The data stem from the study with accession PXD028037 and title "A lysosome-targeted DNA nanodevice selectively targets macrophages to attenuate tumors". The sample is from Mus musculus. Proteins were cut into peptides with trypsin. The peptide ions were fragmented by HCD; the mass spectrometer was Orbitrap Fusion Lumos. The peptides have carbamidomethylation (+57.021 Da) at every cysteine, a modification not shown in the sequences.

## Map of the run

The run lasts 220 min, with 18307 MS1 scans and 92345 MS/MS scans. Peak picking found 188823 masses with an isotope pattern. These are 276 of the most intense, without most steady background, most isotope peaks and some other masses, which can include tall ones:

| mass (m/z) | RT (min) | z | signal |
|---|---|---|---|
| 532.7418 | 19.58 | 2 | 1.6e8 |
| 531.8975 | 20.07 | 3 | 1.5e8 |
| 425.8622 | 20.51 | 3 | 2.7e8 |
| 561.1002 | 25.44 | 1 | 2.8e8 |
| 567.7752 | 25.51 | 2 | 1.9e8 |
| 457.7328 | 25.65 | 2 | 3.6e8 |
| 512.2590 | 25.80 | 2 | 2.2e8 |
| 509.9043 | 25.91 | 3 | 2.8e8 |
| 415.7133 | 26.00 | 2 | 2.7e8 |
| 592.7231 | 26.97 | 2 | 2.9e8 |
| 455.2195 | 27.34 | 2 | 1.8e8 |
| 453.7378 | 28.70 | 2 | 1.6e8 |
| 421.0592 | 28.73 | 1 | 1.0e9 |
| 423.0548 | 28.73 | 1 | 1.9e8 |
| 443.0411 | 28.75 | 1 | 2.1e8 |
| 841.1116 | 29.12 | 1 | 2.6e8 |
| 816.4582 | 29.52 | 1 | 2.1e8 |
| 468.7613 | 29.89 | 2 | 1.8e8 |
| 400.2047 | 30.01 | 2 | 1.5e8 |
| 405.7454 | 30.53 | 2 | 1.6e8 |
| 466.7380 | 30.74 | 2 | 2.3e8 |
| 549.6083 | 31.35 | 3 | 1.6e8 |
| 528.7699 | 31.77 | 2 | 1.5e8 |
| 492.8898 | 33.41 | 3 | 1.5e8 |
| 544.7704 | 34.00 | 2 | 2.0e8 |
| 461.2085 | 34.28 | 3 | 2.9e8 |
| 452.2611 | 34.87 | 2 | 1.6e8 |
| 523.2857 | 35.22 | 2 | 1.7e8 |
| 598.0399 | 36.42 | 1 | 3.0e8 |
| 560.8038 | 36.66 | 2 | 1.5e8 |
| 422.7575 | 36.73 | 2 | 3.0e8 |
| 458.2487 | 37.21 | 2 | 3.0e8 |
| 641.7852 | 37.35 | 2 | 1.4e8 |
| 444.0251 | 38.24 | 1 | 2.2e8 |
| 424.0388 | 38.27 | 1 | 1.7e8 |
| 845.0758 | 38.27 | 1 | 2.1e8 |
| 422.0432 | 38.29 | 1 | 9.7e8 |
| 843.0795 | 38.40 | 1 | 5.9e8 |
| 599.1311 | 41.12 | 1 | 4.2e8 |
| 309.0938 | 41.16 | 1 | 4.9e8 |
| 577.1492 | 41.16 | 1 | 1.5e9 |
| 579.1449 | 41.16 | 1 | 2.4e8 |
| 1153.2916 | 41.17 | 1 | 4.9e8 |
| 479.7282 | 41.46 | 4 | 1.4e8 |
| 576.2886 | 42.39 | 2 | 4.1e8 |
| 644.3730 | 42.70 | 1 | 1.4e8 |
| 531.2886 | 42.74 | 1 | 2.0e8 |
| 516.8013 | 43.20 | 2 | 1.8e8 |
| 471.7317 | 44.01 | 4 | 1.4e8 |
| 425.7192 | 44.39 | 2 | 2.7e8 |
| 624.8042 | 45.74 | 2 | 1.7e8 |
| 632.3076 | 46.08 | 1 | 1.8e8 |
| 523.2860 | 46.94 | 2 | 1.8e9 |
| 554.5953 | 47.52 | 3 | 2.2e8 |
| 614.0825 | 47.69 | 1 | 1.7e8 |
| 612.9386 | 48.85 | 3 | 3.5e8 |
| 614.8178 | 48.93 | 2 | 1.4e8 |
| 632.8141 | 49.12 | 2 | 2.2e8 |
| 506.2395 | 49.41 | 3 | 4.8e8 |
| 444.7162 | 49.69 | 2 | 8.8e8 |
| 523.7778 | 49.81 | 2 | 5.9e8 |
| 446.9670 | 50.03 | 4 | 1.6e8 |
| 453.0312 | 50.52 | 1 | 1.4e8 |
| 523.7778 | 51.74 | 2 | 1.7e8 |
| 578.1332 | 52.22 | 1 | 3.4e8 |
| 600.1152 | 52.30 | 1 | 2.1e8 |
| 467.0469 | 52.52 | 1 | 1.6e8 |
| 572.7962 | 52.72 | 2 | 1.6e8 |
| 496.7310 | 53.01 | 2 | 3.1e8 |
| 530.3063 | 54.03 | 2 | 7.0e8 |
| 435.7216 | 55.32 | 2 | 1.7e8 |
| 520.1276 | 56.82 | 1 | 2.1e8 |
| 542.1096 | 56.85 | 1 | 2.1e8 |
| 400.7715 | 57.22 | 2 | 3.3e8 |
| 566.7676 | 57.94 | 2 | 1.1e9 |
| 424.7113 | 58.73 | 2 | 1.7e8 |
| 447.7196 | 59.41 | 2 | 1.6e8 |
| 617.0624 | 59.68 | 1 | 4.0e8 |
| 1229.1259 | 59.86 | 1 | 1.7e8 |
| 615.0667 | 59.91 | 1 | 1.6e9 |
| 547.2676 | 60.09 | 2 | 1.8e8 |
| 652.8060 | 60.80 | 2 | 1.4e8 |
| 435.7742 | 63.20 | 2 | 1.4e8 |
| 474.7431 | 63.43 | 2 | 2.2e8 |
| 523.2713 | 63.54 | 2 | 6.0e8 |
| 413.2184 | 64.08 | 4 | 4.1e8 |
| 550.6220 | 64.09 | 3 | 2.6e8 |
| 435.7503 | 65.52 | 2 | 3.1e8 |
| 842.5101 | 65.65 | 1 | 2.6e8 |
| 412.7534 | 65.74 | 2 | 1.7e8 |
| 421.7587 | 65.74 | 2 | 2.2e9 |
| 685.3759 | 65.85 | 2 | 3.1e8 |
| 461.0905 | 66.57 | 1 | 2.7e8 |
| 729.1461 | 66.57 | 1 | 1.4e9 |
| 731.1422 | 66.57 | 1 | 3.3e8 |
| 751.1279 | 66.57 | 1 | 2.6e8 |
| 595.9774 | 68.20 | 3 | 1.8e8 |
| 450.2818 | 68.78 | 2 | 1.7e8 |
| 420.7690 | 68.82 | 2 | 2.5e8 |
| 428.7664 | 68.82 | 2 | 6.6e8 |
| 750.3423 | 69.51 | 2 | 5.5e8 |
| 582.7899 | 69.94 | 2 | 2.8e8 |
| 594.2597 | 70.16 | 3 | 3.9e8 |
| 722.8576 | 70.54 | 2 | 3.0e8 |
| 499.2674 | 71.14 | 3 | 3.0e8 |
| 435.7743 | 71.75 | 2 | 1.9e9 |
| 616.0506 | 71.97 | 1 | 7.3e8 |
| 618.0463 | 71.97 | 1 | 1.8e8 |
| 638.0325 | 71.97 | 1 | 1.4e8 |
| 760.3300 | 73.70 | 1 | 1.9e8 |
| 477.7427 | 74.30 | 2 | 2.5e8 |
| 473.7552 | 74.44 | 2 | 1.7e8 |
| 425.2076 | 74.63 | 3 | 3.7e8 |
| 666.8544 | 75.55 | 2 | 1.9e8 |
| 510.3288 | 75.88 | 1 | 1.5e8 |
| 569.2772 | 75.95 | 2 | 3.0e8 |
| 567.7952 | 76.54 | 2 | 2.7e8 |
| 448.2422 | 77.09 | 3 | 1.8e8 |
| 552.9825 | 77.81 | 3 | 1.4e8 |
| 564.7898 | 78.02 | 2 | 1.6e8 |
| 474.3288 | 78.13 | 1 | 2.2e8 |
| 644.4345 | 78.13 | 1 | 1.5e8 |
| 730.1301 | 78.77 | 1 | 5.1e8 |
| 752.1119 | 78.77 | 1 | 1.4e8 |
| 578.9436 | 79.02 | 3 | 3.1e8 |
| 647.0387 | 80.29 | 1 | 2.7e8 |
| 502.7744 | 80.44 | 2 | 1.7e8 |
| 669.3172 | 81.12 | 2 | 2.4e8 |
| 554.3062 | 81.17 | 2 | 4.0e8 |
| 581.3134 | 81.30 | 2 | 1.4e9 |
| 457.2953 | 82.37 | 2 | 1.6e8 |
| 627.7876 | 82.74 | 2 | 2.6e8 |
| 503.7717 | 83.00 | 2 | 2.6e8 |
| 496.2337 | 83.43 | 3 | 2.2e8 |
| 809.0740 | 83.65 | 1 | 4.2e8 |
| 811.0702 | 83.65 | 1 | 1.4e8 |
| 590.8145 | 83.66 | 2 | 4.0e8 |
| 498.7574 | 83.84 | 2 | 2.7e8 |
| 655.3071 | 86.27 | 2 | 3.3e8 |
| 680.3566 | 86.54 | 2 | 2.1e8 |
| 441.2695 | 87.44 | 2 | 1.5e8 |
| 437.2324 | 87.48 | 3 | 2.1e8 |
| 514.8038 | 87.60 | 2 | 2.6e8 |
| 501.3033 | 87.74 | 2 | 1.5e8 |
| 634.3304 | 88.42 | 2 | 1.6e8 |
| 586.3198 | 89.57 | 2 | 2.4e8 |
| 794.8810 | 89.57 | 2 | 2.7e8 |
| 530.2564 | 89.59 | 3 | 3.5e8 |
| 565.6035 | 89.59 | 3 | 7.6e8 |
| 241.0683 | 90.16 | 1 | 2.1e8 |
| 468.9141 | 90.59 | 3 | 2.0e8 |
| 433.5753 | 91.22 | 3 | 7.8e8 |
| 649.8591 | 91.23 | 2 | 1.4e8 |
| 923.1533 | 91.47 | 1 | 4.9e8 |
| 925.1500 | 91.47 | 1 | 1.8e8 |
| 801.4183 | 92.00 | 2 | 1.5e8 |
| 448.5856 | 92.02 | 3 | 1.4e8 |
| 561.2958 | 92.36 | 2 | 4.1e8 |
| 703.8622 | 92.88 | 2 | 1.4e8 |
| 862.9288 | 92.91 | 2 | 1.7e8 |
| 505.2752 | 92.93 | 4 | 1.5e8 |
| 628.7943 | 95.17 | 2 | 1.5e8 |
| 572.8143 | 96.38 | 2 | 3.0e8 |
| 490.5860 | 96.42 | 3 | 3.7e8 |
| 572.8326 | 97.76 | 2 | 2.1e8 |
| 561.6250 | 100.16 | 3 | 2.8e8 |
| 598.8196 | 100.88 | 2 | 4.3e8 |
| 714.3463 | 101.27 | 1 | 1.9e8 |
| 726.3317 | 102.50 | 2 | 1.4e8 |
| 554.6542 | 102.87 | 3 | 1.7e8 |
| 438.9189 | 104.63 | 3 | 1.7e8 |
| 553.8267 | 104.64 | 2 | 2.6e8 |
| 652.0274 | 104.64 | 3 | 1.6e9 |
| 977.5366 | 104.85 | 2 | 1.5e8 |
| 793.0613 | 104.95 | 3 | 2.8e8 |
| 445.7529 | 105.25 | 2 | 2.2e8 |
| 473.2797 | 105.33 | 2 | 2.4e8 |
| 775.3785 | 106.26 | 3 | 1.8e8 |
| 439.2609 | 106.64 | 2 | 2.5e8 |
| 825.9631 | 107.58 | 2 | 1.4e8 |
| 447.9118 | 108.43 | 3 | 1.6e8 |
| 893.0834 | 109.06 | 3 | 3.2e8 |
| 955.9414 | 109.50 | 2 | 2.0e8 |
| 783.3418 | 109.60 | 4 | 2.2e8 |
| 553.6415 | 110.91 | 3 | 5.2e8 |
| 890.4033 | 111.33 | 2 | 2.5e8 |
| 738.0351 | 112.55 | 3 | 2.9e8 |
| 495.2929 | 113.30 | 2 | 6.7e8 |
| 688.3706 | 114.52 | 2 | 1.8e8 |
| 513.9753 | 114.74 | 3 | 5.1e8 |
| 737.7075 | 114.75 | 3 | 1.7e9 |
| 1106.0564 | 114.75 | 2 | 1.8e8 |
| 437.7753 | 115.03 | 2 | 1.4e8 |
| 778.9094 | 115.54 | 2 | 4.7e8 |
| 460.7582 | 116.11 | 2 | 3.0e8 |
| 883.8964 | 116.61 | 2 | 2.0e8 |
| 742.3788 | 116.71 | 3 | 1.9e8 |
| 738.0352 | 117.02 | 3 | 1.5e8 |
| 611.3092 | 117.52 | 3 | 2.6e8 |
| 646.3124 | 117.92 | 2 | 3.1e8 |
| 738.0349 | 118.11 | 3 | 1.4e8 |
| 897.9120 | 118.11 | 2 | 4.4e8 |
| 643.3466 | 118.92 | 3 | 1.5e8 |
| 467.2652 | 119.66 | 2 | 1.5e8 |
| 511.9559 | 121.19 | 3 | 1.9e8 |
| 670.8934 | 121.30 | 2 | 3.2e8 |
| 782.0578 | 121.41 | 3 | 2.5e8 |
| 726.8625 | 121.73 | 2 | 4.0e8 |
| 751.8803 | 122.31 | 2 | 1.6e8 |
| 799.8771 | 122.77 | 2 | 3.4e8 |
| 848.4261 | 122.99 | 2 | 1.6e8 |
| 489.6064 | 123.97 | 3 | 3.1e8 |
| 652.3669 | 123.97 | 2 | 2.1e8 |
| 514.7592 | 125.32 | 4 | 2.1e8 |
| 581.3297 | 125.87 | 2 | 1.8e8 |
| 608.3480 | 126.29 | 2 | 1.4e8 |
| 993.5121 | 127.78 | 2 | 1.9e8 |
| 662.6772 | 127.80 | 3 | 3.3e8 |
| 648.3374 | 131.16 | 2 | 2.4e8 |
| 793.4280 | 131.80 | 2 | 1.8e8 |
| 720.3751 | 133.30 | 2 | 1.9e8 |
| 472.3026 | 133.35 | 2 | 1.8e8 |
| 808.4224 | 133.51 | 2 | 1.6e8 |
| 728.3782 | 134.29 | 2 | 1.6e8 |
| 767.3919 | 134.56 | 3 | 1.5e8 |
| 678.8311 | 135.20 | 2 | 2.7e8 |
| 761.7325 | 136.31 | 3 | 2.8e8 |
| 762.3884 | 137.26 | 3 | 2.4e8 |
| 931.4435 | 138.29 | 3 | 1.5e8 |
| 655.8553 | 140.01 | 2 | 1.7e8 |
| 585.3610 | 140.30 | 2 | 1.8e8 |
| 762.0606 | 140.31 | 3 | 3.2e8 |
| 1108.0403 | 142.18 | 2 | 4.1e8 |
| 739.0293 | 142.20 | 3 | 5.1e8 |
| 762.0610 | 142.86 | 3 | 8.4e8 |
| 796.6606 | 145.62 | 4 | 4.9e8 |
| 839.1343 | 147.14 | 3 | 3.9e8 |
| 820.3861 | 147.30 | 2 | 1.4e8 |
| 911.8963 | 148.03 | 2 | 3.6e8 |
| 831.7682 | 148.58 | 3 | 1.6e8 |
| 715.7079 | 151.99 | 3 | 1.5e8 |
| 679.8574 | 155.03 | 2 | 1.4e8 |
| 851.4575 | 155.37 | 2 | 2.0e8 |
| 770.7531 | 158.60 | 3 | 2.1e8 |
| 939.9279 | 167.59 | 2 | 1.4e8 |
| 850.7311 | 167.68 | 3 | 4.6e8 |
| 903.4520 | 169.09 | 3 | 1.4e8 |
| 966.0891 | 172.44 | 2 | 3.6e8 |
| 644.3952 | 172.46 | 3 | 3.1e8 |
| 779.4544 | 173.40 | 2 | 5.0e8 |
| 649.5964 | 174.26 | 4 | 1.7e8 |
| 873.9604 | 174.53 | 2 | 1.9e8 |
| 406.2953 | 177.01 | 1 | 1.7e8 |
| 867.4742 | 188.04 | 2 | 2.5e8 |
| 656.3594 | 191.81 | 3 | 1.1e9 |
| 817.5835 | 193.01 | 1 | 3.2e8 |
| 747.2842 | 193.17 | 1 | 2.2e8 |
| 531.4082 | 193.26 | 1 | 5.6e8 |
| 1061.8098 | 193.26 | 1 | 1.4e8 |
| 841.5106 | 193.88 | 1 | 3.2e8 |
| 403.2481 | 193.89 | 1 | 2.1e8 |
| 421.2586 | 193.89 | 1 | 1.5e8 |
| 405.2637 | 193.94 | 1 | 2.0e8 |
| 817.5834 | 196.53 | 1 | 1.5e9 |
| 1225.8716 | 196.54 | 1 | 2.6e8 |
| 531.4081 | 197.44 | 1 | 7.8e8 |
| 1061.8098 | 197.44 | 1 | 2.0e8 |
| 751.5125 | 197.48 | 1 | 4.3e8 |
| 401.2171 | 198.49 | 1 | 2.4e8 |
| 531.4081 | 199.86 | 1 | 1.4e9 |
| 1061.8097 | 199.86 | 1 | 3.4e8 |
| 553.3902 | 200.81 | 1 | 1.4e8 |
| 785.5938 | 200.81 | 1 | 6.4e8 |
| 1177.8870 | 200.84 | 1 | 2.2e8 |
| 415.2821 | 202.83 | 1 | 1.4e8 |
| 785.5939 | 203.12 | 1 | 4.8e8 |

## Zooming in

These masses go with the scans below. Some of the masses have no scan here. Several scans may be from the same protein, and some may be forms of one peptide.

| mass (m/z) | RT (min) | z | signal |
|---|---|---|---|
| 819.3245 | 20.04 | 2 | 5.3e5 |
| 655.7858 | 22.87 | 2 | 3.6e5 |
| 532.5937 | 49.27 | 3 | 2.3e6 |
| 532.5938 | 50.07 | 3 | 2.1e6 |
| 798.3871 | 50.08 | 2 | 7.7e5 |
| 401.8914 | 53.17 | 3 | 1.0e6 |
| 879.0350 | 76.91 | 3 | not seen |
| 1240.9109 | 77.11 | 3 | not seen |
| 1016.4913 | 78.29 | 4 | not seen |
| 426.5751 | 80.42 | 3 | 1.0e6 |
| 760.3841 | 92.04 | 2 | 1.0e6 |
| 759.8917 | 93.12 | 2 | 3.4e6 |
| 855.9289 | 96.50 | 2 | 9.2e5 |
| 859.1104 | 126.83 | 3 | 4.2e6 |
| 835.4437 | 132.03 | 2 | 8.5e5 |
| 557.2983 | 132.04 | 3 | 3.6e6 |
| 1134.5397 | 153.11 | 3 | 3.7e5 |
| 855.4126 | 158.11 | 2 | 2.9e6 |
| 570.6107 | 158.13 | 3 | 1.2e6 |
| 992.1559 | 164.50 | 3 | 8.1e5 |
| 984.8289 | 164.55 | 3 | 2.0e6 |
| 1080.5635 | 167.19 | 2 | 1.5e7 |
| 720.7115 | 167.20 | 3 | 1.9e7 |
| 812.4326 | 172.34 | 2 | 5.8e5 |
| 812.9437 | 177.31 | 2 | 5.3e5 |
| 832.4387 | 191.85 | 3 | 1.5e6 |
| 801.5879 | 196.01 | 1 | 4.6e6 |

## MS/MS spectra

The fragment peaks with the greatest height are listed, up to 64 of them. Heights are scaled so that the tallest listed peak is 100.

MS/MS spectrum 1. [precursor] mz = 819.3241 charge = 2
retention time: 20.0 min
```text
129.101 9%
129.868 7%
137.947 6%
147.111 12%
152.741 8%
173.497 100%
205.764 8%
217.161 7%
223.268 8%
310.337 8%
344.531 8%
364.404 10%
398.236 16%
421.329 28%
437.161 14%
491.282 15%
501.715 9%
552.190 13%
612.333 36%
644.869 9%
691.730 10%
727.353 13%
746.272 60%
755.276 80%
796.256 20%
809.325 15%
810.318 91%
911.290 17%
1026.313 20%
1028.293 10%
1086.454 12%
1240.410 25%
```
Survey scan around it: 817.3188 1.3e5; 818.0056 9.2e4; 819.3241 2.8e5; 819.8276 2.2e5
Possible peptides: no reliable match

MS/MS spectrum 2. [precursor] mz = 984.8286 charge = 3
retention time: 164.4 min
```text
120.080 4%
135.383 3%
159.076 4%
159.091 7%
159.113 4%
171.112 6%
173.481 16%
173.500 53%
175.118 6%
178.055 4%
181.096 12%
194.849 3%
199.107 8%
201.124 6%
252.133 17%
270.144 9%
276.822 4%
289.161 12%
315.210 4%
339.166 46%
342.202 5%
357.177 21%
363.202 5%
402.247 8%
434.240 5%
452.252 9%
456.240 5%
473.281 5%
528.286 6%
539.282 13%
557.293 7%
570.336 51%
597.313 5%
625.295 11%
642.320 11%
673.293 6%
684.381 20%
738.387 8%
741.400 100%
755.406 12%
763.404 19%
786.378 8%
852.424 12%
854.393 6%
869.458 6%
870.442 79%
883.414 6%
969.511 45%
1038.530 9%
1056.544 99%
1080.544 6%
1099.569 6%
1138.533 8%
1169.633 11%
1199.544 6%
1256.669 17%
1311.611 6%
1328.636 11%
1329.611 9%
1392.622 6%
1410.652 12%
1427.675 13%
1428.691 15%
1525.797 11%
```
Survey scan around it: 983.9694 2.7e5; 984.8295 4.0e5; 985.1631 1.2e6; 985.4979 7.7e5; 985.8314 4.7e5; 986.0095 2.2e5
Possible peptides: {"LDLWNLNNDTEVPTASISVEGNPALNR": "very high"}
Source protein: Cytoplasmic dynein 1 intermediate chain 2 (Dync1i2, O88487)
Assigned peaks: internal AS = 159.076, immonium W = 159.091, internal PT-28 = 171.112, y1 = 175.118, internal PT-18 = 181.096, internal PT = 199.107, a2 = 201.124, internal PTA-18 = 252.133, internal PTA = 270.144, y2 = 289.161, b3 = 342.202, internal PTAS = 357.177, y3 = 402.247, y4 = 473.281, b4 = 528.286, internal PTASIS = 557.293, y5 = 570.336, b5-17 = 625.295, b5 = 642.320, y6 = 684.381, b6-17 = 738.387, y7 = 741.400, b6 = 755.406, y15^2 = 763.404, b7-17 = 852.424, b7 = 869.458, y8 = 870.442, y9 = 969.511, y10-18 = 1038.530, y10 = 1056.544, y11 = 1169.633, y12 = 1256.669, b11-17 = 1311.611, b11 = 1328.636, b12-17 = 1410.652, b12 = 1427.675, y15 = 1525.797

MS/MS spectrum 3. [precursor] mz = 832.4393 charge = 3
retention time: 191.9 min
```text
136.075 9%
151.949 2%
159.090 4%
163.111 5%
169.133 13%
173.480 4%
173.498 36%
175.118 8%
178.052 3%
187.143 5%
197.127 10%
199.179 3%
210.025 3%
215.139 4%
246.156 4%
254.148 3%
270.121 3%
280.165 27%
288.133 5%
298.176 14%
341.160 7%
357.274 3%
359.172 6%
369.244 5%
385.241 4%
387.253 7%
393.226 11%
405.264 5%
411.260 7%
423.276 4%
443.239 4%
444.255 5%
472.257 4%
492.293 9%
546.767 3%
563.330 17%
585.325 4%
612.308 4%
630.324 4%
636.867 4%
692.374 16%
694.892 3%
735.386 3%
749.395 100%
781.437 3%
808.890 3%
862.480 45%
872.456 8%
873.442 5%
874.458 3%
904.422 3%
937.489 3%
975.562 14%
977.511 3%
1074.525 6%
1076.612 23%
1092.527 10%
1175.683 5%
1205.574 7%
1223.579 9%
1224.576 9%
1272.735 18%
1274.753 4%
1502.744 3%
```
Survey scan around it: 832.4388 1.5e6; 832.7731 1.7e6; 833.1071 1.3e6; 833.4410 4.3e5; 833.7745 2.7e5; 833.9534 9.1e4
Possible peptides: {"WTAISALEYGMPVTLIGEAVFAR": "very high"}
Source protein: 6-phosphogluconate dehydrogenase, decarboxylating (Pgd, Q9DCD0)
Assigned peaks: immonium Y = 136.075, immonium W = 159.090, internal PV-28 = 169.133, y1 = 175.118, internal TL-28 = 187.143, internal PV = 197.127, internal TL = 215.139, y2 = 246.156, b2-18 = 270.121, internal PVT-18 = 280.165, b2 = 288.133, internal PVT = 298.176, b3-18 = 341.160, b3 = 359.172, y3 = 393.226, internal PVTL = 411.260, b4 = 472.257, y4 = 492.293, y5 = 563.330, b6-18 = 612.308, b6 = 630.324, y12^2 = 636.867, y6 = 692.374, y7 = 749.395, y8 = 862.480, b8 = 872.456, y9 = 975.562, b10-18 = 1074.525, y10 = 1076.612, b10 = 1092.527, y11 = 1175.683, b11-18 = 1205.574, b11 = 1223.579, b11 M+1 = 1224.576, y12 = 1272.735, b14-18 = 1502.744

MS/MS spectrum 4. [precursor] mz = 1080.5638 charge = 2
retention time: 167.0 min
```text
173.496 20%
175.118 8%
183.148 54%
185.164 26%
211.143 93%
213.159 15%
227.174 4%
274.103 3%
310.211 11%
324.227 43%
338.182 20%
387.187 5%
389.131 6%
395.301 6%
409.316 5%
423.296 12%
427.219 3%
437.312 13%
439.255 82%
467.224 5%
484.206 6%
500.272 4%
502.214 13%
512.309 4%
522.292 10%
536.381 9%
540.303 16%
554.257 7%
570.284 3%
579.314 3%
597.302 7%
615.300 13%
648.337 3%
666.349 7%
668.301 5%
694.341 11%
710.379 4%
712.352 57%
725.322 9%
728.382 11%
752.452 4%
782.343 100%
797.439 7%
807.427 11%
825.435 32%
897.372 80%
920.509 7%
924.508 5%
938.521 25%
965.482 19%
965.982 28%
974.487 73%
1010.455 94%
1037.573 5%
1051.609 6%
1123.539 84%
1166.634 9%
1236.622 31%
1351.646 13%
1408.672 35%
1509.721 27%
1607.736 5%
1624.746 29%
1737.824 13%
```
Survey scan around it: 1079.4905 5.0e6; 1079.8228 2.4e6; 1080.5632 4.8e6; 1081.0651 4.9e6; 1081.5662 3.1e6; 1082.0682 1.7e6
Possible peptides: {"LVPLLDTGDIIIDGGNSEYR": "very high"}
Source protein: 6-phosphogluconate dehydrogenase, decarboxylating (Pgd, Q9DCD0)
Assigned peaks: y1 = 175.118, internal PL-28 = 183.148, a2 = 185.164, internal PL = 211.143, b2 = 213.159, internal LL = 227.174, internal DTG = 274.103, b3 = 310.211, internal PLL = 324.227, y2 = 338.182, internal LDTG = 387.187, internal DTGD = 389.131, a4 = 395.301, b4 = 423.296, internal PLLD = 439.255, y3 = 467.224, b5 = 536.381, internal PLLDT = 540.303, y4 = 554.257, y5 = 668.301, y6 = 725.322, b7 = 752.452, y7 = 782.343, y8 = 897.372, b9 = 924.508, y18-18^2 = 965.482, y18-17^2 = 965.982, y18^2 = 974.487, y9 = 1010.455, y10 = 1123.539, y11 = 1236.622, y12 = 1351.646, y13 = 1408.672, y14 = 1509.721, y15 = 1624.746, y16 = 1737.824

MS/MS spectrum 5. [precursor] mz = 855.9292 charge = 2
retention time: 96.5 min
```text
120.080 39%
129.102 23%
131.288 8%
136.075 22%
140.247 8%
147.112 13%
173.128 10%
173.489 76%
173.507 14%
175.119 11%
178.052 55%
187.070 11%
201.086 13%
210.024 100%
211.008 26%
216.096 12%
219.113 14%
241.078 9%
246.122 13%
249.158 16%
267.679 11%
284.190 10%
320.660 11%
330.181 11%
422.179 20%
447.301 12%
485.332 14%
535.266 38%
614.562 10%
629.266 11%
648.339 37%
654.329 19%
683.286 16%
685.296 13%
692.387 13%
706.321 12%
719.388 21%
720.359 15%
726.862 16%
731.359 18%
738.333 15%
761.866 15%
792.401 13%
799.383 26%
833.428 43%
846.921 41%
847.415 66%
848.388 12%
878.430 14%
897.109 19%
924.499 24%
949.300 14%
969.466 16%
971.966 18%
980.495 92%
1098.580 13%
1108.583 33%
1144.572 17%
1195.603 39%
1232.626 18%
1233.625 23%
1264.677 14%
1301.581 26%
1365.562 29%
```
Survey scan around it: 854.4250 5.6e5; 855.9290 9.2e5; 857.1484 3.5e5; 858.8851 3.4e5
Possible peptides: {"LGTDESKFNAILCSR": "very high"}
Source protein: Annexin A11 (Anxa11, P97384)
Assigned peaks: immonium F = 120.080, y1 = 175.119, y3 = 422.179, y4 = 535.266, y5 = 648.339, y11-17^2 = 654.329, y6 = 719.388, y12^2 = 720.359, b7 = 731.359, y13-18^2 = 761.866, y14^2 = 799.383, y7 = 833.428, parent-18^2 = 846.921, parent-17^2 = 847.415, b8 = 878.430, y8 = 980.495, y9 = 1108.583, y10 = 1195.603

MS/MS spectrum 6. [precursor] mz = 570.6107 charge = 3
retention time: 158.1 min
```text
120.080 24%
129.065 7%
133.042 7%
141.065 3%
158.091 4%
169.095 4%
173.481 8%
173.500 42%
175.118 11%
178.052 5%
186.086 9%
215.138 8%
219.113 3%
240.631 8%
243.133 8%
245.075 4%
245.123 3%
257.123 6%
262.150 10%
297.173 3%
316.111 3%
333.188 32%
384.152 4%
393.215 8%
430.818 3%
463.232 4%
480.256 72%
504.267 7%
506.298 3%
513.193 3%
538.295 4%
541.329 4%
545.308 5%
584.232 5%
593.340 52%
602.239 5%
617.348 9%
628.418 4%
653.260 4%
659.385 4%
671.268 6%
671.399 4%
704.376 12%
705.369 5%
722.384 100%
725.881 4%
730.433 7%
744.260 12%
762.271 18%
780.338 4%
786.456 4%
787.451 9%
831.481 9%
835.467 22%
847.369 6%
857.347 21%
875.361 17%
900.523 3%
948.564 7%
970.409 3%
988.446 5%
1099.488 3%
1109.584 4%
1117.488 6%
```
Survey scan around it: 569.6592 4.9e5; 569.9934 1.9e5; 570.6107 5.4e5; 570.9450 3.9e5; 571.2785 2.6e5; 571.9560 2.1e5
Possible peptides: {"GAGTDEACLIEIFASR": "very high"}
Source protein: Annexin A11 (Anxa11, P97384)
Assigned peaks: immonium F = 120.080, b2 = 129.065, immonium C(cam) = 133.042, a3 = 158.091, y1 = 175.118, b3 = 186.086, internal IE-28 = 215.138, internal FA = 219.113, y4^2 = 240.631, internal IE = 243.133, internal DE = 245.075, y2-17 = 245.123, y2 = 262.150, y5^2 = 297.173, internal DEA = 316.111, y3 = 333.188, b5-18 = 384.152, y4-17 = 463.232, y4 = 480.256, b6-18 = 513.193, b7-18 = 584.232, y5 = 593.340, b7 = 602.239, y6-18 = 704.376, y6-17 = 705.369, y6 = 722.384, b8-18 = 744.260, b8 = 762.271, y7 = 835.467, b9-18 = 857.347, b9 = 875.361, y8 = 948.564, b10 = 988.446, b11-18 = 1099.488, b11 = 1117.488

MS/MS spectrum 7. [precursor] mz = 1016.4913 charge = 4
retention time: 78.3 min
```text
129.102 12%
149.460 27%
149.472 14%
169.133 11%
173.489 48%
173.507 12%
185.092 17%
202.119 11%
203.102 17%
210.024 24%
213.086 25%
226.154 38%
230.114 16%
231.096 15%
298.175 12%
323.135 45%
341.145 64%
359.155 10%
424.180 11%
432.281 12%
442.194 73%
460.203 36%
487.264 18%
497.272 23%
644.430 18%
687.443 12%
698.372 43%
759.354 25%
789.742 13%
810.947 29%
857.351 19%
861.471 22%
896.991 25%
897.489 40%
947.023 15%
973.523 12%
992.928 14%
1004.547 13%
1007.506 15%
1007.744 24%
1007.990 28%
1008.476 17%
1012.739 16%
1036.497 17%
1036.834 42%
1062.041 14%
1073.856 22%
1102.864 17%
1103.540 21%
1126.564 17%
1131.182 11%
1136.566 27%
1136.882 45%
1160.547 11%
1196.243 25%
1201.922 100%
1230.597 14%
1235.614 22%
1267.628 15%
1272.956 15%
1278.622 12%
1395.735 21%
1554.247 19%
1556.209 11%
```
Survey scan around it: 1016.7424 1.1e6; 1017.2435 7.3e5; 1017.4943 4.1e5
Possible peptides: {"ETQTPVTAQPKEDEEEEDDVATPKPPVEPEEEKTLK": "high"}
Source protein: Cytoplasmic dynein 1 intermediate chain 2 (Dync1i2, O88487)
Assigned peaks: y1-18 = 129.102, internal TQ-28 = 202.119, a2 = 203.102, b2-18 = 213.086, internal PK = 226.154, internal TQ = 230.114, b2 = 231.096, internal TPV = 298.175, b3-18 = 341.145, b3 = 359.155, b4-18 = 442.194, b4 = 460.203, y8^2 = 487.264, internal PVTAQ = 497.272, y12^2 = 698.372, y14^2 = 810.947, y15^2 = 861.471, y16^2 = 896.991, y16^2 M+1 = 897.489, y8 = 973.523, y27^3 = 1036.497, y27^3 M+1 = 1036.834, y29^3 = 1102.864, y32^3 = 1201.922, y33^3 = 1235.614, y12 = 1395.735, y27^2 = 1554.247

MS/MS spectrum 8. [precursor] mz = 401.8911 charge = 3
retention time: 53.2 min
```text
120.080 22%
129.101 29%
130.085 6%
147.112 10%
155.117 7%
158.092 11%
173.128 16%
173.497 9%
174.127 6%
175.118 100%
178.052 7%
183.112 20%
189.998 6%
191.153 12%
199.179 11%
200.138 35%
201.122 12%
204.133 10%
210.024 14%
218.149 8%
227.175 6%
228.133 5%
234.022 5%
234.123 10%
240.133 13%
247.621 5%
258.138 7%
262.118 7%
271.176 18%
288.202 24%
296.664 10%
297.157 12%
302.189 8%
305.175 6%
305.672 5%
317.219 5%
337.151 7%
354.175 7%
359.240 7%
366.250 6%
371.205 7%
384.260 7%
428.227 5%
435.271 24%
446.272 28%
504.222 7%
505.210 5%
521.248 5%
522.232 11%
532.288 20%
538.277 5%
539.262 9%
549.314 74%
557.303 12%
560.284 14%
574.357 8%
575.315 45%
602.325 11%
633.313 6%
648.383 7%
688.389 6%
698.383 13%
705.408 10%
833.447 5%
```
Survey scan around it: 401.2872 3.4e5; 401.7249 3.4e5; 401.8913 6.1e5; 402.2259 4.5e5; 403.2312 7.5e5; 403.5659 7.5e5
Possible peptides: {"QKNQGVNFLR": "very high"}
Source protein: Charged multivesicular body protein 1B1 (Chmp1b1, Q99LU0)
Assigned peaks: b2-18^2 = 120.080, y1-17 = 158.092, y1 = 175.118, internal NF-28 = 234.123, b2-17 = 240.133, internal NF = 262.118, y2-17 = 271.176, y2 = 288.202, b3-17 = 354.175, b3 = 371.205, internal KNQG = 428.227, y3 = 435.271, y4-17 = 532.288, b5-18 = 538.277, b5-17 = 539.262, y4 = 549.314, y5 = 648.383, y6-17 = 688.389, y6 = 705.408, y7 = 833.447

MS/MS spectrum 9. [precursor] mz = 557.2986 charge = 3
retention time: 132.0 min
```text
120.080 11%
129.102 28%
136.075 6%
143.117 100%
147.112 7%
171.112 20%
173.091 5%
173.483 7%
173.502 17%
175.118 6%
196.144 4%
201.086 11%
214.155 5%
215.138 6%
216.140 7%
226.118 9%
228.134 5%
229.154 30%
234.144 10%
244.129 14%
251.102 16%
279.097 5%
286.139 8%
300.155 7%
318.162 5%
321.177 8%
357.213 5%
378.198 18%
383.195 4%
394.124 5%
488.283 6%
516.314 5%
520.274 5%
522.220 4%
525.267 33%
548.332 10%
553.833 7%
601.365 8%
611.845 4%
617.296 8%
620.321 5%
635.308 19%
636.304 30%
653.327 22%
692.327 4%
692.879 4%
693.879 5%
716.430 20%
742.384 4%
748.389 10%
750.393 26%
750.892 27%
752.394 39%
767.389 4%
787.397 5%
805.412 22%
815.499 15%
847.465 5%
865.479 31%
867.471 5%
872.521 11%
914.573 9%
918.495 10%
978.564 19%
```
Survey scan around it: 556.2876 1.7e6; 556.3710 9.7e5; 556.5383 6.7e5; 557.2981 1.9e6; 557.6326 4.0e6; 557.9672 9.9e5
Possible peptides: {"GIDYDKLIVQFGSSK": "very high"}
Source protein: Tryptophan--tRNA ligase, cytoplasmic (Wars1, P32921)
Assigned peaks: immonium F = 120.080, y1-18 = 129.102, immonium Y = 136.075, a2 = 143.117, y1 = 147.112, b2 = 171.112, internal VQ = 228.134, y2 = 234.144, internal DK = 244.129, internal DY-28 = 251.102, internal DY = 279.097, b3 = 286.139, y6-18^2 = 318.162, y3 = 321.177, internal DKL = 357.213, y4 = 378.198, internal DYD = 394.124, internal YDKL = 520.274, internal DYDK = 522.220, y5 = 525.267, y10^2 = 553.833, y6-17 = 636.304, y6 = 653.327, b6 = 692.327, y12^2 = 692.879, y13^2 = 750.393, y13^2 M+1 = 750.892, y7 = 752.394, b7-18 = 787.397, b7 = 805.412, y8-18 = 847.465, y8 = 865.479, b8 = 918.495, y9 = 978.564

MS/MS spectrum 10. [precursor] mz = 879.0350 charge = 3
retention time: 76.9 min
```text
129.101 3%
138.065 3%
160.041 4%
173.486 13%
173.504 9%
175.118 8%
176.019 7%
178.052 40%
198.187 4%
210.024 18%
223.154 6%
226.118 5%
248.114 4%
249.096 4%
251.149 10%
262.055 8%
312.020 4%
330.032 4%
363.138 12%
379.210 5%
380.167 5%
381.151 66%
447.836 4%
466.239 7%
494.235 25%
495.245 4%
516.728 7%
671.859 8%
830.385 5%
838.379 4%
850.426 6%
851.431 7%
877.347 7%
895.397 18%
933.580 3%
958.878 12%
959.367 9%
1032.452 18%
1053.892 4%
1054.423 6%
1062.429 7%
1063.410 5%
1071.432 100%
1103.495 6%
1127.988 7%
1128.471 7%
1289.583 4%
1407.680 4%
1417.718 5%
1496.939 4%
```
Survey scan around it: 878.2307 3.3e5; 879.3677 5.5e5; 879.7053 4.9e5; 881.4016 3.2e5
Possible peptides: no confident match

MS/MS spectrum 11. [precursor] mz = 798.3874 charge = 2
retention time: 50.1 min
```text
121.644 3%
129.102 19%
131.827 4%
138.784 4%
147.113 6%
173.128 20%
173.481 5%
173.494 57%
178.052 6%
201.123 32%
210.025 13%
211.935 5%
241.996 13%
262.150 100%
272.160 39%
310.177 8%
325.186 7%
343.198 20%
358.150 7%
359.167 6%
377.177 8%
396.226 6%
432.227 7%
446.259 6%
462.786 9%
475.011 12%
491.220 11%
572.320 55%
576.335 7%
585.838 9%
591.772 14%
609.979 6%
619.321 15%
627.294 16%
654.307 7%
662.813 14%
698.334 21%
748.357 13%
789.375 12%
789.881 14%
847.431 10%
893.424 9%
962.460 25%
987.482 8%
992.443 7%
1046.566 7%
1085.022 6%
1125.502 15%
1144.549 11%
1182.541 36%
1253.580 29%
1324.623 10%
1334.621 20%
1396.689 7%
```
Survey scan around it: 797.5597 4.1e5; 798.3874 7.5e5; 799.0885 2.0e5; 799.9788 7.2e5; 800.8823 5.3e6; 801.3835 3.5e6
Possible peptides: {"SLAAAGYDVEKNN(+0.98)SR": "very high"}
Source protein: Histone H1.1 (H1-1, P43275)
Assigned peaks: a2 = 173.128, b2 = 201.123, y2 = 262.150, b3 = 272.160, b4-18 = 325.186, b4 = 343.198, y3-18 = 359.167, y3 = 377.177, b5-18 = 396.226, y4 = 491.220, y10^2 = 591.772, y5 = 619.321, y11^2 = 627.294, y12-17^2 = 654.307, y12^2 = 662.813, y13^2 = 698.334, y6 = 748.357, parent-18^2 = 789.375, parent-17^2 = 789.881, y7 = 847.431, y8 = 962.460, y9 = 1125.502, y10 = 1182.541, y11 = 1253.580, y12 = 1324.623, b13 = 1334.621

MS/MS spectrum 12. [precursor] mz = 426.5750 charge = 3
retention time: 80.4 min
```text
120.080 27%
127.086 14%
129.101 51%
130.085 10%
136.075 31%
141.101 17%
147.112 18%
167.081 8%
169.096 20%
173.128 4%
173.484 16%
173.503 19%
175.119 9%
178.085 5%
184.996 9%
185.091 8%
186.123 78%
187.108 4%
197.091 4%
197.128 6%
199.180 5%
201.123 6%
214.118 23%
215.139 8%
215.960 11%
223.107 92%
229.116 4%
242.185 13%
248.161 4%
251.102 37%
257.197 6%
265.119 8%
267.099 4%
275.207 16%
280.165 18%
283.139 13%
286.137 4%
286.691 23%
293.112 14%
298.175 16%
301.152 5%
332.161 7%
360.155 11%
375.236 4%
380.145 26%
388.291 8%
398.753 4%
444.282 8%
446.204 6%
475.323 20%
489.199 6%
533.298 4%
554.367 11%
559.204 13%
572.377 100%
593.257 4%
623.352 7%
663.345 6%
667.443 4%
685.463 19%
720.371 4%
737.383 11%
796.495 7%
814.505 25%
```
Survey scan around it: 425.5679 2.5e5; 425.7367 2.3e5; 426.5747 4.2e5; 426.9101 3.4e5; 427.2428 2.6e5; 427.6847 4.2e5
Possible peptides: {"NVSYEIPSLKK": "very high"}
Source protein: CDK5 regulatory subunit-associated protein 3 (Cdk5rap3, Q99LM2)
Assigned peaks: y1-18 = 129.101, y1-17 = 130.085, immonium Y = 136.075, y1 = 147.112, internal PS-18 = 167.081, internal VS-18 = 169.096, internal SL-28 = 173.128, internal PS = 185.091, a2 = 186.123, internal VS = 187.108, b2-17 = 197.091, internal SL = 201.123, b2 = 214.118, internal SY-28 = 223.107, internal LK = 242.185, internal SY = 251.102, y2-18 = 257.197, internal YE-28 = 265.119, y2 = 275.207, internal IPS-18 = 280.165, b3-18 = 283.139, y5^2 = 286.691, internal YE = 293.112, internal IPS = 298.175, b3 = 301.152, internal SYE = 380.145, y3 = 388.291, y7-18^2 = 398.753, b4-18 = 446.204, y4 = 475.323, y5-18 = 554.367, y5 = 572.377, b5 = 593.257, y6-18 = 667.443, y6 = 685.463, y7-18 = 796.495, y7 = 814.505

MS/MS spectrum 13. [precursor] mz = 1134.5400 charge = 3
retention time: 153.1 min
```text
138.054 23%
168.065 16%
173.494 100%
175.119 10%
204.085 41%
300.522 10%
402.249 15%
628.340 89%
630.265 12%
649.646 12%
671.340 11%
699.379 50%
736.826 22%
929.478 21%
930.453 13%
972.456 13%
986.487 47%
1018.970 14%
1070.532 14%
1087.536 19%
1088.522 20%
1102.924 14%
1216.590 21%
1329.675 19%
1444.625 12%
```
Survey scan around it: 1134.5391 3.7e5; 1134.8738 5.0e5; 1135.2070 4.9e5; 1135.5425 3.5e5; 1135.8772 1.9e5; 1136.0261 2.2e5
Possible peptides: {"DAGADKIDWGDDAAAASEITVLETGTEAPEGVAR": "high"}
Source protein: CDK5 regulatory subunit-associated protein 3 (Cdk5rap3, Q99LM2)
Assigned peaks: y1 = 175.119, y4 = 402.249, y6 = 628.340, b12^2 = 630.265, b7 = 671.340, y7 = 699.379, b15^2 = 736.826, y9 = 929.478, b9 = 972.456, y10 = 986.487, y11-17 = 1070.532, y11 = 1087.536, y12 = 1216.590, y13 = 1329.675

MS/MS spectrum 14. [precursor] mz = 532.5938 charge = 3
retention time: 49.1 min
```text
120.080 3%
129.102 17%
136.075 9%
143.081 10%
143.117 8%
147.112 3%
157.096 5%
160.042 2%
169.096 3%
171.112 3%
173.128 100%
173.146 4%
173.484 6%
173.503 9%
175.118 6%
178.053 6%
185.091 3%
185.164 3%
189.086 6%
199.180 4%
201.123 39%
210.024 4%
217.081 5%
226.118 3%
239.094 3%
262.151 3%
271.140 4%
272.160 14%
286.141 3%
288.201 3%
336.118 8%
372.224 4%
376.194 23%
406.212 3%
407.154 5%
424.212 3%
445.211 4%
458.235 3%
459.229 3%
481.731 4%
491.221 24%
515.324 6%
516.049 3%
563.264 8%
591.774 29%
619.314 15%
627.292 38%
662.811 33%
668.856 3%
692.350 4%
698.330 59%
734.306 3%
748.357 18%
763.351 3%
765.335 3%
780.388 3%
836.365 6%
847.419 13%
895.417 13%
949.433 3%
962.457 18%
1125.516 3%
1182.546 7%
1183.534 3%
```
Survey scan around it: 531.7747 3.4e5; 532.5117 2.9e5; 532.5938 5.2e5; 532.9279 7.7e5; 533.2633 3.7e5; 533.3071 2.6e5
Same neutral mass as scan 11, in a different charge state. A modification may sit on another residue here, which would move the fragments between the two sites. Recurring here: that scan's y7, y8, y9, y10, y10^2, y11^2, y12^2 and y13^2.
Possible peptides: {"SLAAAGYDVEKN(+0.98)NSR": "very high"}
Source protein: Histone H1.1 (H1-1, P43275)
Assigned peaks: immonium Y = 136.075, internal AA = 143.081, a2 = 173.128, y1 = 175.118, b2 = 201.123, y2 = 262.151, internal AAAG = 271.140, b3 = 272.160, internal GYD = 336.118, y3 = 376.194, internal AGYD = 407.154, y7^2 = 424.212, y8^2 = 481.731, y4 = 491.221, y9^2 = 563.264, y10^2 = 591.774, y5 = 619.314, y11^2 = 627.292, y12^2 = 662.811, y13^2 = 698.330, y6 = 748.357, y7 = 847.419, y8 = 962.457, y9 = 1125.516, y10 = 1182.546

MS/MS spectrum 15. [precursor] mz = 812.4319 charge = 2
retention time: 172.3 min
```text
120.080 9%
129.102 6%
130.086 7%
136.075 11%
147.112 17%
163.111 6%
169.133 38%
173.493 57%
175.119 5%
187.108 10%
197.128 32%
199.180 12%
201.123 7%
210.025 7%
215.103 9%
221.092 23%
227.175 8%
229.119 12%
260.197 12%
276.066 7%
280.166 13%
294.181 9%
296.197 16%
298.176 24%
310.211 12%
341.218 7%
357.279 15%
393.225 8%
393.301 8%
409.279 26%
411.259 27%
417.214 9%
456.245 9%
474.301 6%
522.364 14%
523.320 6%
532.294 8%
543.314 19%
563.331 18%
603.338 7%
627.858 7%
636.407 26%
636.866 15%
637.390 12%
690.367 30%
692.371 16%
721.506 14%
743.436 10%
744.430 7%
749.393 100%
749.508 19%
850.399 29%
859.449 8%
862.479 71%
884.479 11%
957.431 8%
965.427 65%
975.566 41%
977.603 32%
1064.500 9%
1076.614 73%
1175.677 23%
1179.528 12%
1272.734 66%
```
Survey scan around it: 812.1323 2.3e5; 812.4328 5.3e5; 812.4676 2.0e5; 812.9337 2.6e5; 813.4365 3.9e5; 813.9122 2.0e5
Compared with scan 3, the neutral mass is about 871.45 Da lighter. Shared peaks include that scan's y6, y7, y8, y9, y10, y11, y12 and y12^2.
Possible peptides: {"YGMPVTLIGEAVFAR": "very high"}
Source protein: 6-phosphogluconate dehydrogenase, decarboxylating (Pgd, Q9DCD0)
Assigned peaks: immonium F = 120.080, immonium Y = 136.075, y1 = 175.119, b2 = 221.092, internal PVT-18 = 280.166, internal PVT = 298.176, y3 = 393.225, internal PVTL = 411.259, y5 = 563.331, y12-18^2 = 627.858, y12^2 = 636.866, y6 = 692.371, y7 = 749.393, y8 = 862.479, y9 = 975.566, y10 = 1076.614, y11 = 1175.677, y12 = 1272.734

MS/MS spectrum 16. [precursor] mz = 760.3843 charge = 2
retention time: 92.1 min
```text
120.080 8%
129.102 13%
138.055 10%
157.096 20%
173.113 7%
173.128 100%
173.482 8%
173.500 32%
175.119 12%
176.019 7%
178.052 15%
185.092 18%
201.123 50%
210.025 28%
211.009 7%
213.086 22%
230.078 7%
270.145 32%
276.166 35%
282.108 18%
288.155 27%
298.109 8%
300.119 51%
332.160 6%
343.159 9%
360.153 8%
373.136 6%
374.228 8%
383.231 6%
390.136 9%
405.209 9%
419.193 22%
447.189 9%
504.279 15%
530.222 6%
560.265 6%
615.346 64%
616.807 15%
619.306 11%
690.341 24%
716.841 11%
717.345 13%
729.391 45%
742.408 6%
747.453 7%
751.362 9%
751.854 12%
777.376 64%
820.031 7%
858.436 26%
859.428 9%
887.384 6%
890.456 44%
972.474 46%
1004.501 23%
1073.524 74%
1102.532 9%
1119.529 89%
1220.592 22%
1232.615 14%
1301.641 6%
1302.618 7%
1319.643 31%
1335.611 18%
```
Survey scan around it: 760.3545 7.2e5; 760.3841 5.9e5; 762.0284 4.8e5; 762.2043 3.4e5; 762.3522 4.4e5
Possible peptides: {"TVSLN(+0.98)NLSADEVTR": "very high"}
Source protein: NADH dehydrogenase [ubiquinone] 1 alpha subcomplex subunit 2 (Ndufa2, Q9CQ75)
Assigned peaks: a2 = 173.128, y1 = 175.119, b2 = 201.123, internal N(+0.98)N = 230.078, b3-18 = 270.145, y2 = 276.166, b3 = 288.155, internal LN(+0.98)N = 343.159, b4-18 = 383.231, y4 = 504.279, y10^2 = 560.265, y11^2 = 616.807, y5 = 619.306, y6 = 690.341, y7 = 777.376, y8 = 890.456, y9 = 1004.501, y10 = 1119.529, y11 = 1232.615, y12-18 = 1301.641, y12-17 = 1302.618, y12 = 1319.643

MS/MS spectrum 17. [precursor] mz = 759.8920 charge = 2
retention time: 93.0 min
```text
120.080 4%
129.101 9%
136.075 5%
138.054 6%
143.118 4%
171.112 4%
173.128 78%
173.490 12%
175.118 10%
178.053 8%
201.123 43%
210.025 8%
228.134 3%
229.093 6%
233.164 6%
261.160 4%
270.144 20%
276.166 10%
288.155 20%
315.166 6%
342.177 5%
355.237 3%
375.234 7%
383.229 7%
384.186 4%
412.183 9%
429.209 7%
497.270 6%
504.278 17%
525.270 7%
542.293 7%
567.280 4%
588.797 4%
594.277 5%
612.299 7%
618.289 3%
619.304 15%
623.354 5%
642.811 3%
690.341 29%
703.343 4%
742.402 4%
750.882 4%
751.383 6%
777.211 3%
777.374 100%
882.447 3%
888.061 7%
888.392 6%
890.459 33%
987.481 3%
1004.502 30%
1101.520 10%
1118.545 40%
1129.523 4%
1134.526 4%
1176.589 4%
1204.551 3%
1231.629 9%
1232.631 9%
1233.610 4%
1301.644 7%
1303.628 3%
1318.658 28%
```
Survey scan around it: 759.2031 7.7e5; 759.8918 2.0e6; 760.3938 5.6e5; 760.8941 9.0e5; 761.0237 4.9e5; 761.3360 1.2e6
Against scan 16, the neutral mass is about 0.98 Da lighter. The peaks in common include that scan's y1, y2, y4, y5, y6, y7, y8 and y9. Shifted by that mass: scan 16's y10 to 1118.545, y11 to 1231.629, y12 to 1318.658.
Possible peptides: {"TVSLNNLSADEVTR": "very high"}
Source protein: NADH dehydrogenase [ubiquinone] 1 alpha subcomplex subunit 2 (Ndufa2, Q9CQ75)
Assigned peaks: a2 = 173.128, y1 = 175.118, b2 = 201.123, internal LN = 228.134, internal NN = 229.093, b3-18 = 270.144, y2 = 276.166, b3 = 288.155, internal SLN = 315.166, internal LNN = 342.177, y3 = 375.234, b4-18 = 383.229, internal SLNN = 429.209, b5-18 = 497.270, y4 = 504.278, b6-17 = 612.299, y5 = 619.304, y6 = 690.341, b7 = 742.402, parent-18^2 = 750.882, parent-17^2 = 751.383, y7 = 777.374, y8 = 890.459, y9-17 = 987.481, y9 = 1004.502, y10-17 = 1101.520, y10 = 1118.545, y11 = 1231.629, y11 M+1 = 1232.631, y12-17 = 1301.644, y12 = 1318.658

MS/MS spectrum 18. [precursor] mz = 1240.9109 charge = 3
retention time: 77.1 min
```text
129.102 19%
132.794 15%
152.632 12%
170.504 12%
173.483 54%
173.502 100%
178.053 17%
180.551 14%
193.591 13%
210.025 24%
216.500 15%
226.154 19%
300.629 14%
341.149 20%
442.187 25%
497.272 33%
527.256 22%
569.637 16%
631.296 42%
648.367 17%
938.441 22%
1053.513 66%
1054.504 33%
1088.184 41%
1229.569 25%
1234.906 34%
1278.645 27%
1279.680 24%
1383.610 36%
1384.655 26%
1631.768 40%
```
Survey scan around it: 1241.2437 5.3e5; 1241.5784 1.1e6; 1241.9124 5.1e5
Possible peptides: {"ETQTPVTAQPKEDEEEEDDVATPKPPVEPEEEK": "low"}
Source protein: Cytoplasmic dynein 1 intermediate chain 2 (Dync1i2, O88487), if the peptide is right
Assigned peaks: y1-18 = 129.102, b3-18 = 341.149, b4-18 = 442.187, internal PVTAQ = 497.272, y9^2 = 527.256, y5 = 631.296, internal PKPPVE = 648.367, b9-18 = 938.441, b10 = 1053.513, parent-18^3 = 1234.906, y11 = 1278.645

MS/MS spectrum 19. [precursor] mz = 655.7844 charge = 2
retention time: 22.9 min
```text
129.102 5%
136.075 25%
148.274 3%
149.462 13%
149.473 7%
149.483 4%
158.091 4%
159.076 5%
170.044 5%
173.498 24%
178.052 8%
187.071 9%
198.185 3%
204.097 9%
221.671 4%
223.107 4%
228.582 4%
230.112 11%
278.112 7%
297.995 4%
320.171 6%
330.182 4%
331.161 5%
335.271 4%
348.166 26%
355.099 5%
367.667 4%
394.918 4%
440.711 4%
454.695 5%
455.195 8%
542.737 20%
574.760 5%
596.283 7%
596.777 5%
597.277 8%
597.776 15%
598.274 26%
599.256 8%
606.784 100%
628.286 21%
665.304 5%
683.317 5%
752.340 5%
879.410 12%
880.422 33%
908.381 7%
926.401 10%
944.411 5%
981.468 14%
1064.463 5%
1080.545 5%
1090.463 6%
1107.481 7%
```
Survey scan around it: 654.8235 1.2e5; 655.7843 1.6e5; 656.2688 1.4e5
Possible peptides: {"TGHGGSVSSSSYNA": "high"}
Source protein: 6-phosphogluconate dehydrogenase, decarboxylating (Pgd, Q9DCD0)
Assigned peaks: immonium Y = 136.075, b2 = 159.076, y2-17 = 187.071, y2 = 204.097, b7 = 596.283, b8-18 = 665.304, b8 = 683.317, b9-18 = 752.340, b11-18 = 926.401, b11 = 944.411, b12 = 1107.481

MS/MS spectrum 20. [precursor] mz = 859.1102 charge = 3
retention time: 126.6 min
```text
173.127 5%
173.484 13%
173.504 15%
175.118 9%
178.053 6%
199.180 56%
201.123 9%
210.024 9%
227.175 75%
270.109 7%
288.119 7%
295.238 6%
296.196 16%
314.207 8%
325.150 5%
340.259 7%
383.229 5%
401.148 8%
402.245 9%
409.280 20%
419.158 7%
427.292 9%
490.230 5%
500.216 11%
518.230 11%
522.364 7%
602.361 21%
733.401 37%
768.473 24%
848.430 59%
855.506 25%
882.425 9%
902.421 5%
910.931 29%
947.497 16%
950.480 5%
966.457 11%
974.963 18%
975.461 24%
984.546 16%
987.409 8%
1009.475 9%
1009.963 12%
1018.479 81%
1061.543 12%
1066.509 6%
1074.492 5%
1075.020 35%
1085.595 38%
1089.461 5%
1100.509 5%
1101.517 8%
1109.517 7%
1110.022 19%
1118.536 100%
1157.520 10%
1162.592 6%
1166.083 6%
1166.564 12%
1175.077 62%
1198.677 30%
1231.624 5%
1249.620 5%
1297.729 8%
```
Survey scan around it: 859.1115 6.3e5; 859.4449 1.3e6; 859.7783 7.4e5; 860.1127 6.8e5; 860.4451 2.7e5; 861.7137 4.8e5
Possible peptides: {"LLISLSQGNRDESTNVDMSLVQR": "very high"}
Source protein: Annexin A11 (Anxa11, P97384)
Assigned peaks: internal IS-28 = 173.127, y1 = 175.118, a2 = 199.180, internal IS = 201.123, b2 = 227.175, internal LIS-18 = 296.196, internal LIS = 314.207, b3 = 340.259, y3 = 402.245, b4-18 = 409.280, b4 = 427.292, b5-18 = 522.364, y5 = 602.361, y6 = 733.401, y7 = 848.430, y15^2 = 882.425, y16-17^2 = 902.421, y16^2 = 910.931, y8 = 947.497, y17-17^2 = 966.457, y17^2 = 974.963, y17^2 M+1 = 975.461, y18-18^2 = 1009.475, y18-17^2 = 1009.963, y18^2 = 1018.479, y9 = 1061.543, y19-17^2 = 1066.509, y19^2 = 1075.020, y20-17^2 = 1110.022, y20^2 = 1118.536, y10 = 1162.592, y21-18^2 = 1166.083, y21-17^2 = 1166.564, y21^2 = 1175.077, y22^2 = 1231.624, y11 = 1249.620
Probable co-eluting peptide: EASMVITESPAALQLR, 2+, precursor 858.45. Ions: b3 = 288.119, b4 = 419.158, b5 = 518.230, y7 = 768.473, y8 = 855.506, y9 = 984.546, y10 = 1085.595, y11 = 1198.677

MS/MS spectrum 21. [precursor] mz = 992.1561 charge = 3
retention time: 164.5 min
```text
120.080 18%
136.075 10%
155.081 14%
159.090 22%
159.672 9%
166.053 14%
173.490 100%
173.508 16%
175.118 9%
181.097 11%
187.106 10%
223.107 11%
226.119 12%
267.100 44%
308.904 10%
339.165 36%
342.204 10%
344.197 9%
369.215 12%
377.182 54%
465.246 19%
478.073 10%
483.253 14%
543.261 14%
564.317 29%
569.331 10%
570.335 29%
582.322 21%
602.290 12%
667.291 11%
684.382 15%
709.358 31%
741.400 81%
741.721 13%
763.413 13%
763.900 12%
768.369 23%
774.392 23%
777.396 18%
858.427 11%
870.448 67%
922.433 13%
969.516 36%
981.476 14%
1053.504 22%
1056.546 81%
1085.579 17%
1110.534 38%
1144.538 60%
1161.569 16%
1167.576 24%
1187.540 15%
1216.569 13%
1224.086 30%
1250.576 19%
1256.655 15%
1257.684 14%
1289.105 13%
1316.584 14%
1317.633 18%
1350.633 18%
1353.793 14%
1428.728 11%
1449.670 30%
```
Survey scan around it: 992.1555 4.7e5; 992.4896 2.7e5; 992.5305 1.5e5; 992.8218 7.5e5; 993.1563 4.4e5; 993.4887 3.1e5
Against scan 2, this peptide measures about 21.98 Da heavier. The peaks in common include scan 2's y5, y6, y7, y8, y9, y10, y12 and y15^2. Moved by the same mass: that scan's b12 to 1449.670.
Possible peptides: {"LDLWNLNNDTEVPTASISVEGNPALNR, carrying a sodium ion in place of a proton (+21.982 Da) at an undetermined site": "high"}
Source protein: Cytoplasmic dynein 1 intermediate chain 2 (Dync1i2, O88487)
Assigned peaks: immonium W = 159.090, y1 = 175.118, b3 = 342.204, internal VPTA = 369.215, y5 = 570.335, y6 = 684.382, y7 = 741.400, y15^2 = 763.413, y8 = 870.448, y9 = 969.516, y20^2 = 1053.504, y10 = 1056.546, y21^2 = 1110.534, y23^2 = 1224.086, y12 = 1256.655, y14 = 1428.728, b12 = 1449.670

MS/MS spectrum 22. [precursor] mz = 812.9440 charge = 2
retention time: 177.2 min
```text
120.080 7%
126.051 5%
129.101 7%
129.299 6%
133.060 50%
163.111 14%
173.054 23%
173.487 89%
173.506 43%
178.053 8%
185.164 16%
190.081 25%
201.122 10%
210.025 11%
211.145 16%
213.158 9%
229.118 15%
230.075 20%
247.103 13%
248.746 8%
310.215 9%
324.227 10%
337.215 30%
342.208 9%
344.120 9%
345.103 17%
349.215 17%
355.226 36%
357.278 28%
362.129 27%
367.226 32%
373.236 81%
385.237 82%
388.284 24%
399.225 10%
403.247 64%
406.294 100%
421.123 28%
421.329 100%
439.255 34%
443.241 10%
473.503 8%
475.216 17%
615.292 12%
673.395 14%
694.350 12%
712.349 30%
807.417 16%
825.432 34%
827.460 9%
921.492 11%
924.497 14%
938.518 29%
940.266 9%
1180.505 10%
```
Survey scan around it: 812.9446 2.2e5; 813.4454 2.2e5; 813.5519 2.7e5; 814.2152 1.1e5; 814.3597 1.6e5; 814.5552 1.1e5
Against scan 4, the neutral mass is about 535.24 Da lighter. The peaks in common include scan 4's b2, b3 and b9. Moved by the same mass: scan 4's y5 to 133.060 (y1 here), y6 to 190.081 (y2 here), y7 to 247.103 (y3 here), y8 to 362.129 (y4 here), y9 to 475.216 (y5 here).
Possible peptides: {"LVPLLDTGDIIIDGGN": "very high"}
Source protein: 6-phosphogluconate dehydrogenase, decarboxylating (Pgd, Q9DCD0)
Assigned peaks: y1 = 133.060, y2-17 = 173.054, a2 = 185.164, y2 = 190.081, b2 = 213.158, y3-17 = 230.075, y3 = 247.103, b3 = 310.215, y4-18 = 344.120, y4-17 = 345.103, y4 = 362.129, y5 = 475.216, b9 = 924.497

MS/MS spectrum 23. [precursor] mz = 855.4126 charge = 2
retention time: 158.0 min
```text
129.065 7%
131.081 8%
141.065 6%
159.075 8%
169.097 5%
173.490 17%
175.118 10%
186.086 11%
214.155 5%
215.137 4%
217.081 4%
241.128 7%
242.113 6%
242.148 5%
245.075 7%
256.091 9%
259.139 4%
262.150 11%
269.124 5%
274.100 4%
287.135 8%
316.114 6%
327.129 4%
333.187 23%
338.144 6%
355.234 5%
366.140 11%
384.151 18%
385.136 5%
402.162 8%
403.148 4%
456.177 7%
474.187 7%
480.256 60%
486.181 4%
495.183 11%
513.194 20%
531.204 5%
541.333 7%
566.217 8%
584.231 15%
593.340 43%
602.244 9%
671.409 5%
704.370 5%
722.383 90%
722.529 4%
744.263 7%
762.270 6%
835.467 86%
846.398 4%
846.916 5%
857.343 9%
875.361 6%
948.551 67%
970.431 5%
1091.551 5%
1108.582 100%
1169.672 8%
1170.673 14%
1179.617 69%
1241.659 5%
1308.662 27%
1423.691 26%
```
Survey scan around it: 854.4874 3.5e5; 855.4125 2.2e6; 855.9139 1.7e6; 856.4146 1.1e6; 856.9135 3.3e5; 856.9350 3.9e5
The same neutral mass as scan 6, at another charge and at about the same time. Shared peaks include scan 6's y1, y2, y3, y4, y5, y6, y7 and y8.
Possible peptides: {"GAGTDEACLIEIFASR": "very high"}
Source protein: Annexin A11 (Anxa11, P97384)
Assigned peaks: b2 = 129.065, internal GT-28 = 131.081, internal GT-18 = 141.065, internal GT = 159.075, y1 = 175.118, b3 = 186.086, internal TD = 217.081, internal DE = 245.075, a4 = 259.139, y2 = 262.150, b4-18 = 269.124, b4 = 287.135, internal DEA = 316.114, y3 = 333.187, b5-18 = 384.151, b5 = 402.162, internal GTDE = 403.148, y4 = 480.256, b6-18 = 513.194, b6 = 531.204, b7-18 = 584.231, y5 = 593.340, b7 = 602.244, y6-18 = 704.370, y6 = 722.383, b8-18 = 744.263, b8 = 762.270, y7 = 835.467, parent-18^2 = 846.398, b9-18 = 857.343, b9 = 875.361, y8 = 948.551, b10-18 = 970.431, y9-17 = 1091.551, y9 = 1108.582, y10 = 1179.617, y11 = 1308.662, y12 = 1423.691

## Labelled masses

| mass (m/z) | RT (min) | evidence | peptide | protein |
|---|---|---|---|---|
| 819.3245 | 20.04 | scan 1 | unknown | - |
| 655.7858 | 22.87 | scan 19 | TGHGGSVSSSSYNA | Pgd |
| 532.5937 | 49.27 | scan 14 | SLAAAGYDVEKN(+0.98)NSR | H1-1 |
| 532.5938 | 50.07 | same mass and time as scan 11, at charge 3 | SLAAAGYDVEKNN(+0.98)SR | H1-1 |
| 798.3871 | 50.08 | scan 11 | SLAAAGYDVEKNN(+0.98)SR | H1-1 |
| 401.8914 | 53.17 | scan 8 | QKNQGVNFLR | Chmp1b1 |
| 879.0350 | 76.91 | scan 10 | unknown | - |
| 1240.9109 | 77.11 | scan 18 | ETQTPVTAQPKEDEEEEDDVATPKPPVEPEEEK (uncertain) | Dync1i2, if the peptide is right |
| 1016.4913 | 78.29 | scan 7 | ETQTPVTAQPKEDEEEEDDVATPKPPVEPEEEKTLK | Dync1i2 |
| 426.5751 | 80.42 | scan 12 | NVSYEIPSLKK | Cdk5rap3 |
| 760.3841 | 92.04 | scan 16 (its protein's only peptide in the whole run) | TVSLN(+0.98)NLSADEVTR | Ndufa2 (rests on one peptide) |
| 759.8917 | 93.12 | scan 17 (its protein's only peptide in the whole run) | TVSLNNLSADEVTR | Ndufa2 (rests on one peptide) |
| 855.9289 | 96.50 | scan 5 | LGTDESKFNAILCSR | Anxa11 |
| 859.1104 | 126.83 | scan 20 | LLISLSQGNRDESTNVDMSLVQR | Anxa11 |
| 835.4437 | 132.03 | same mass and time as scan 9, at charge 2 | GIDYDKLIVQFGSSK | Wars1 |
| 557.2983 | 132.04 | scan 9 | GIDYDKLIVQFGSSK | Wars1 |
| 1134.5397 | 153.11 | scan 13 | DAGADKIDWGDDAAAASEITVLETGTEAPEGVAR | Cdk5rap3 |
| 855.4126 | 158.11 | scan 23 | GAGTDEACLIEIFASR | Anxa11 |
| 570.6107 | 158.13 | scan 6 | GAGTDEACLIEIFASR | Anxa11 |
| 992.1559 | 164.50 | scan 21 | LDLWNLNNDTEVPTASISVEGNPALNR with a sodium ion in place of a proton (+21.982 Da); the site is not settled | Dync1i2 |
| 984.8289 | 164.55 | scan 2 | LDLWNLNNDTEVPTASISVEGNPALNR | Dync1i2 |
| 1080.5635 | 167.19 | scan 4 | LVPLLDTGDIIIDGGNSEYR | Pgd |
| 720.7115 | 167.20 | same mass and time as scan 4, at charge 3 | LVPLLDTGDIIIDGGNSEYR | Pgd |
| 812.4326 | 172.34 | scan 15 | YGMPVTLIGEAVFAR | Pgd |
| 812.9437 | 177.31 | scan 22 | LVPLLDTGDIIIDGGN | Pgd |
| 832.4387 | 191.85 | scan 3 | WTAISALEYGMPVTLIGEAVFAR | Pgd |
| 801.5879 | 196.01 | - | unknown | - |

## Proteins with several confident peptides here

- Scans 2, 7 and 21: 2 peptides of Cytoplasmic dynein 1 intermediate chain 2 (Dync1i2, O88487). These scans cover residues 133-168 and 523-549 of its 612 residues. Scan 18 may belong here too.
- Scans 3, 4, 15, 19 and 22: 5 peptides of 6-phosphogluconate dehydrogenase, decarboxylating (Pgd, Q9DCD0). These scans cover residues 88-107, 266-288 and 470-483 of its 483 residues.
- Scans 5, 6, 20 and 23: 3 peptides of Annexin A11 (Anxa11, P97384). These scans cover residues 285-300, 335-357 and 370-384 of its 503 residues.
- Scans 12 and 13: 2 peptides of CDK5 regulatory subunit-associated protein 3 (Cdk5rap3, Q99LM2). These scans cover residues 121-131 and 300-333 of its 503 residues.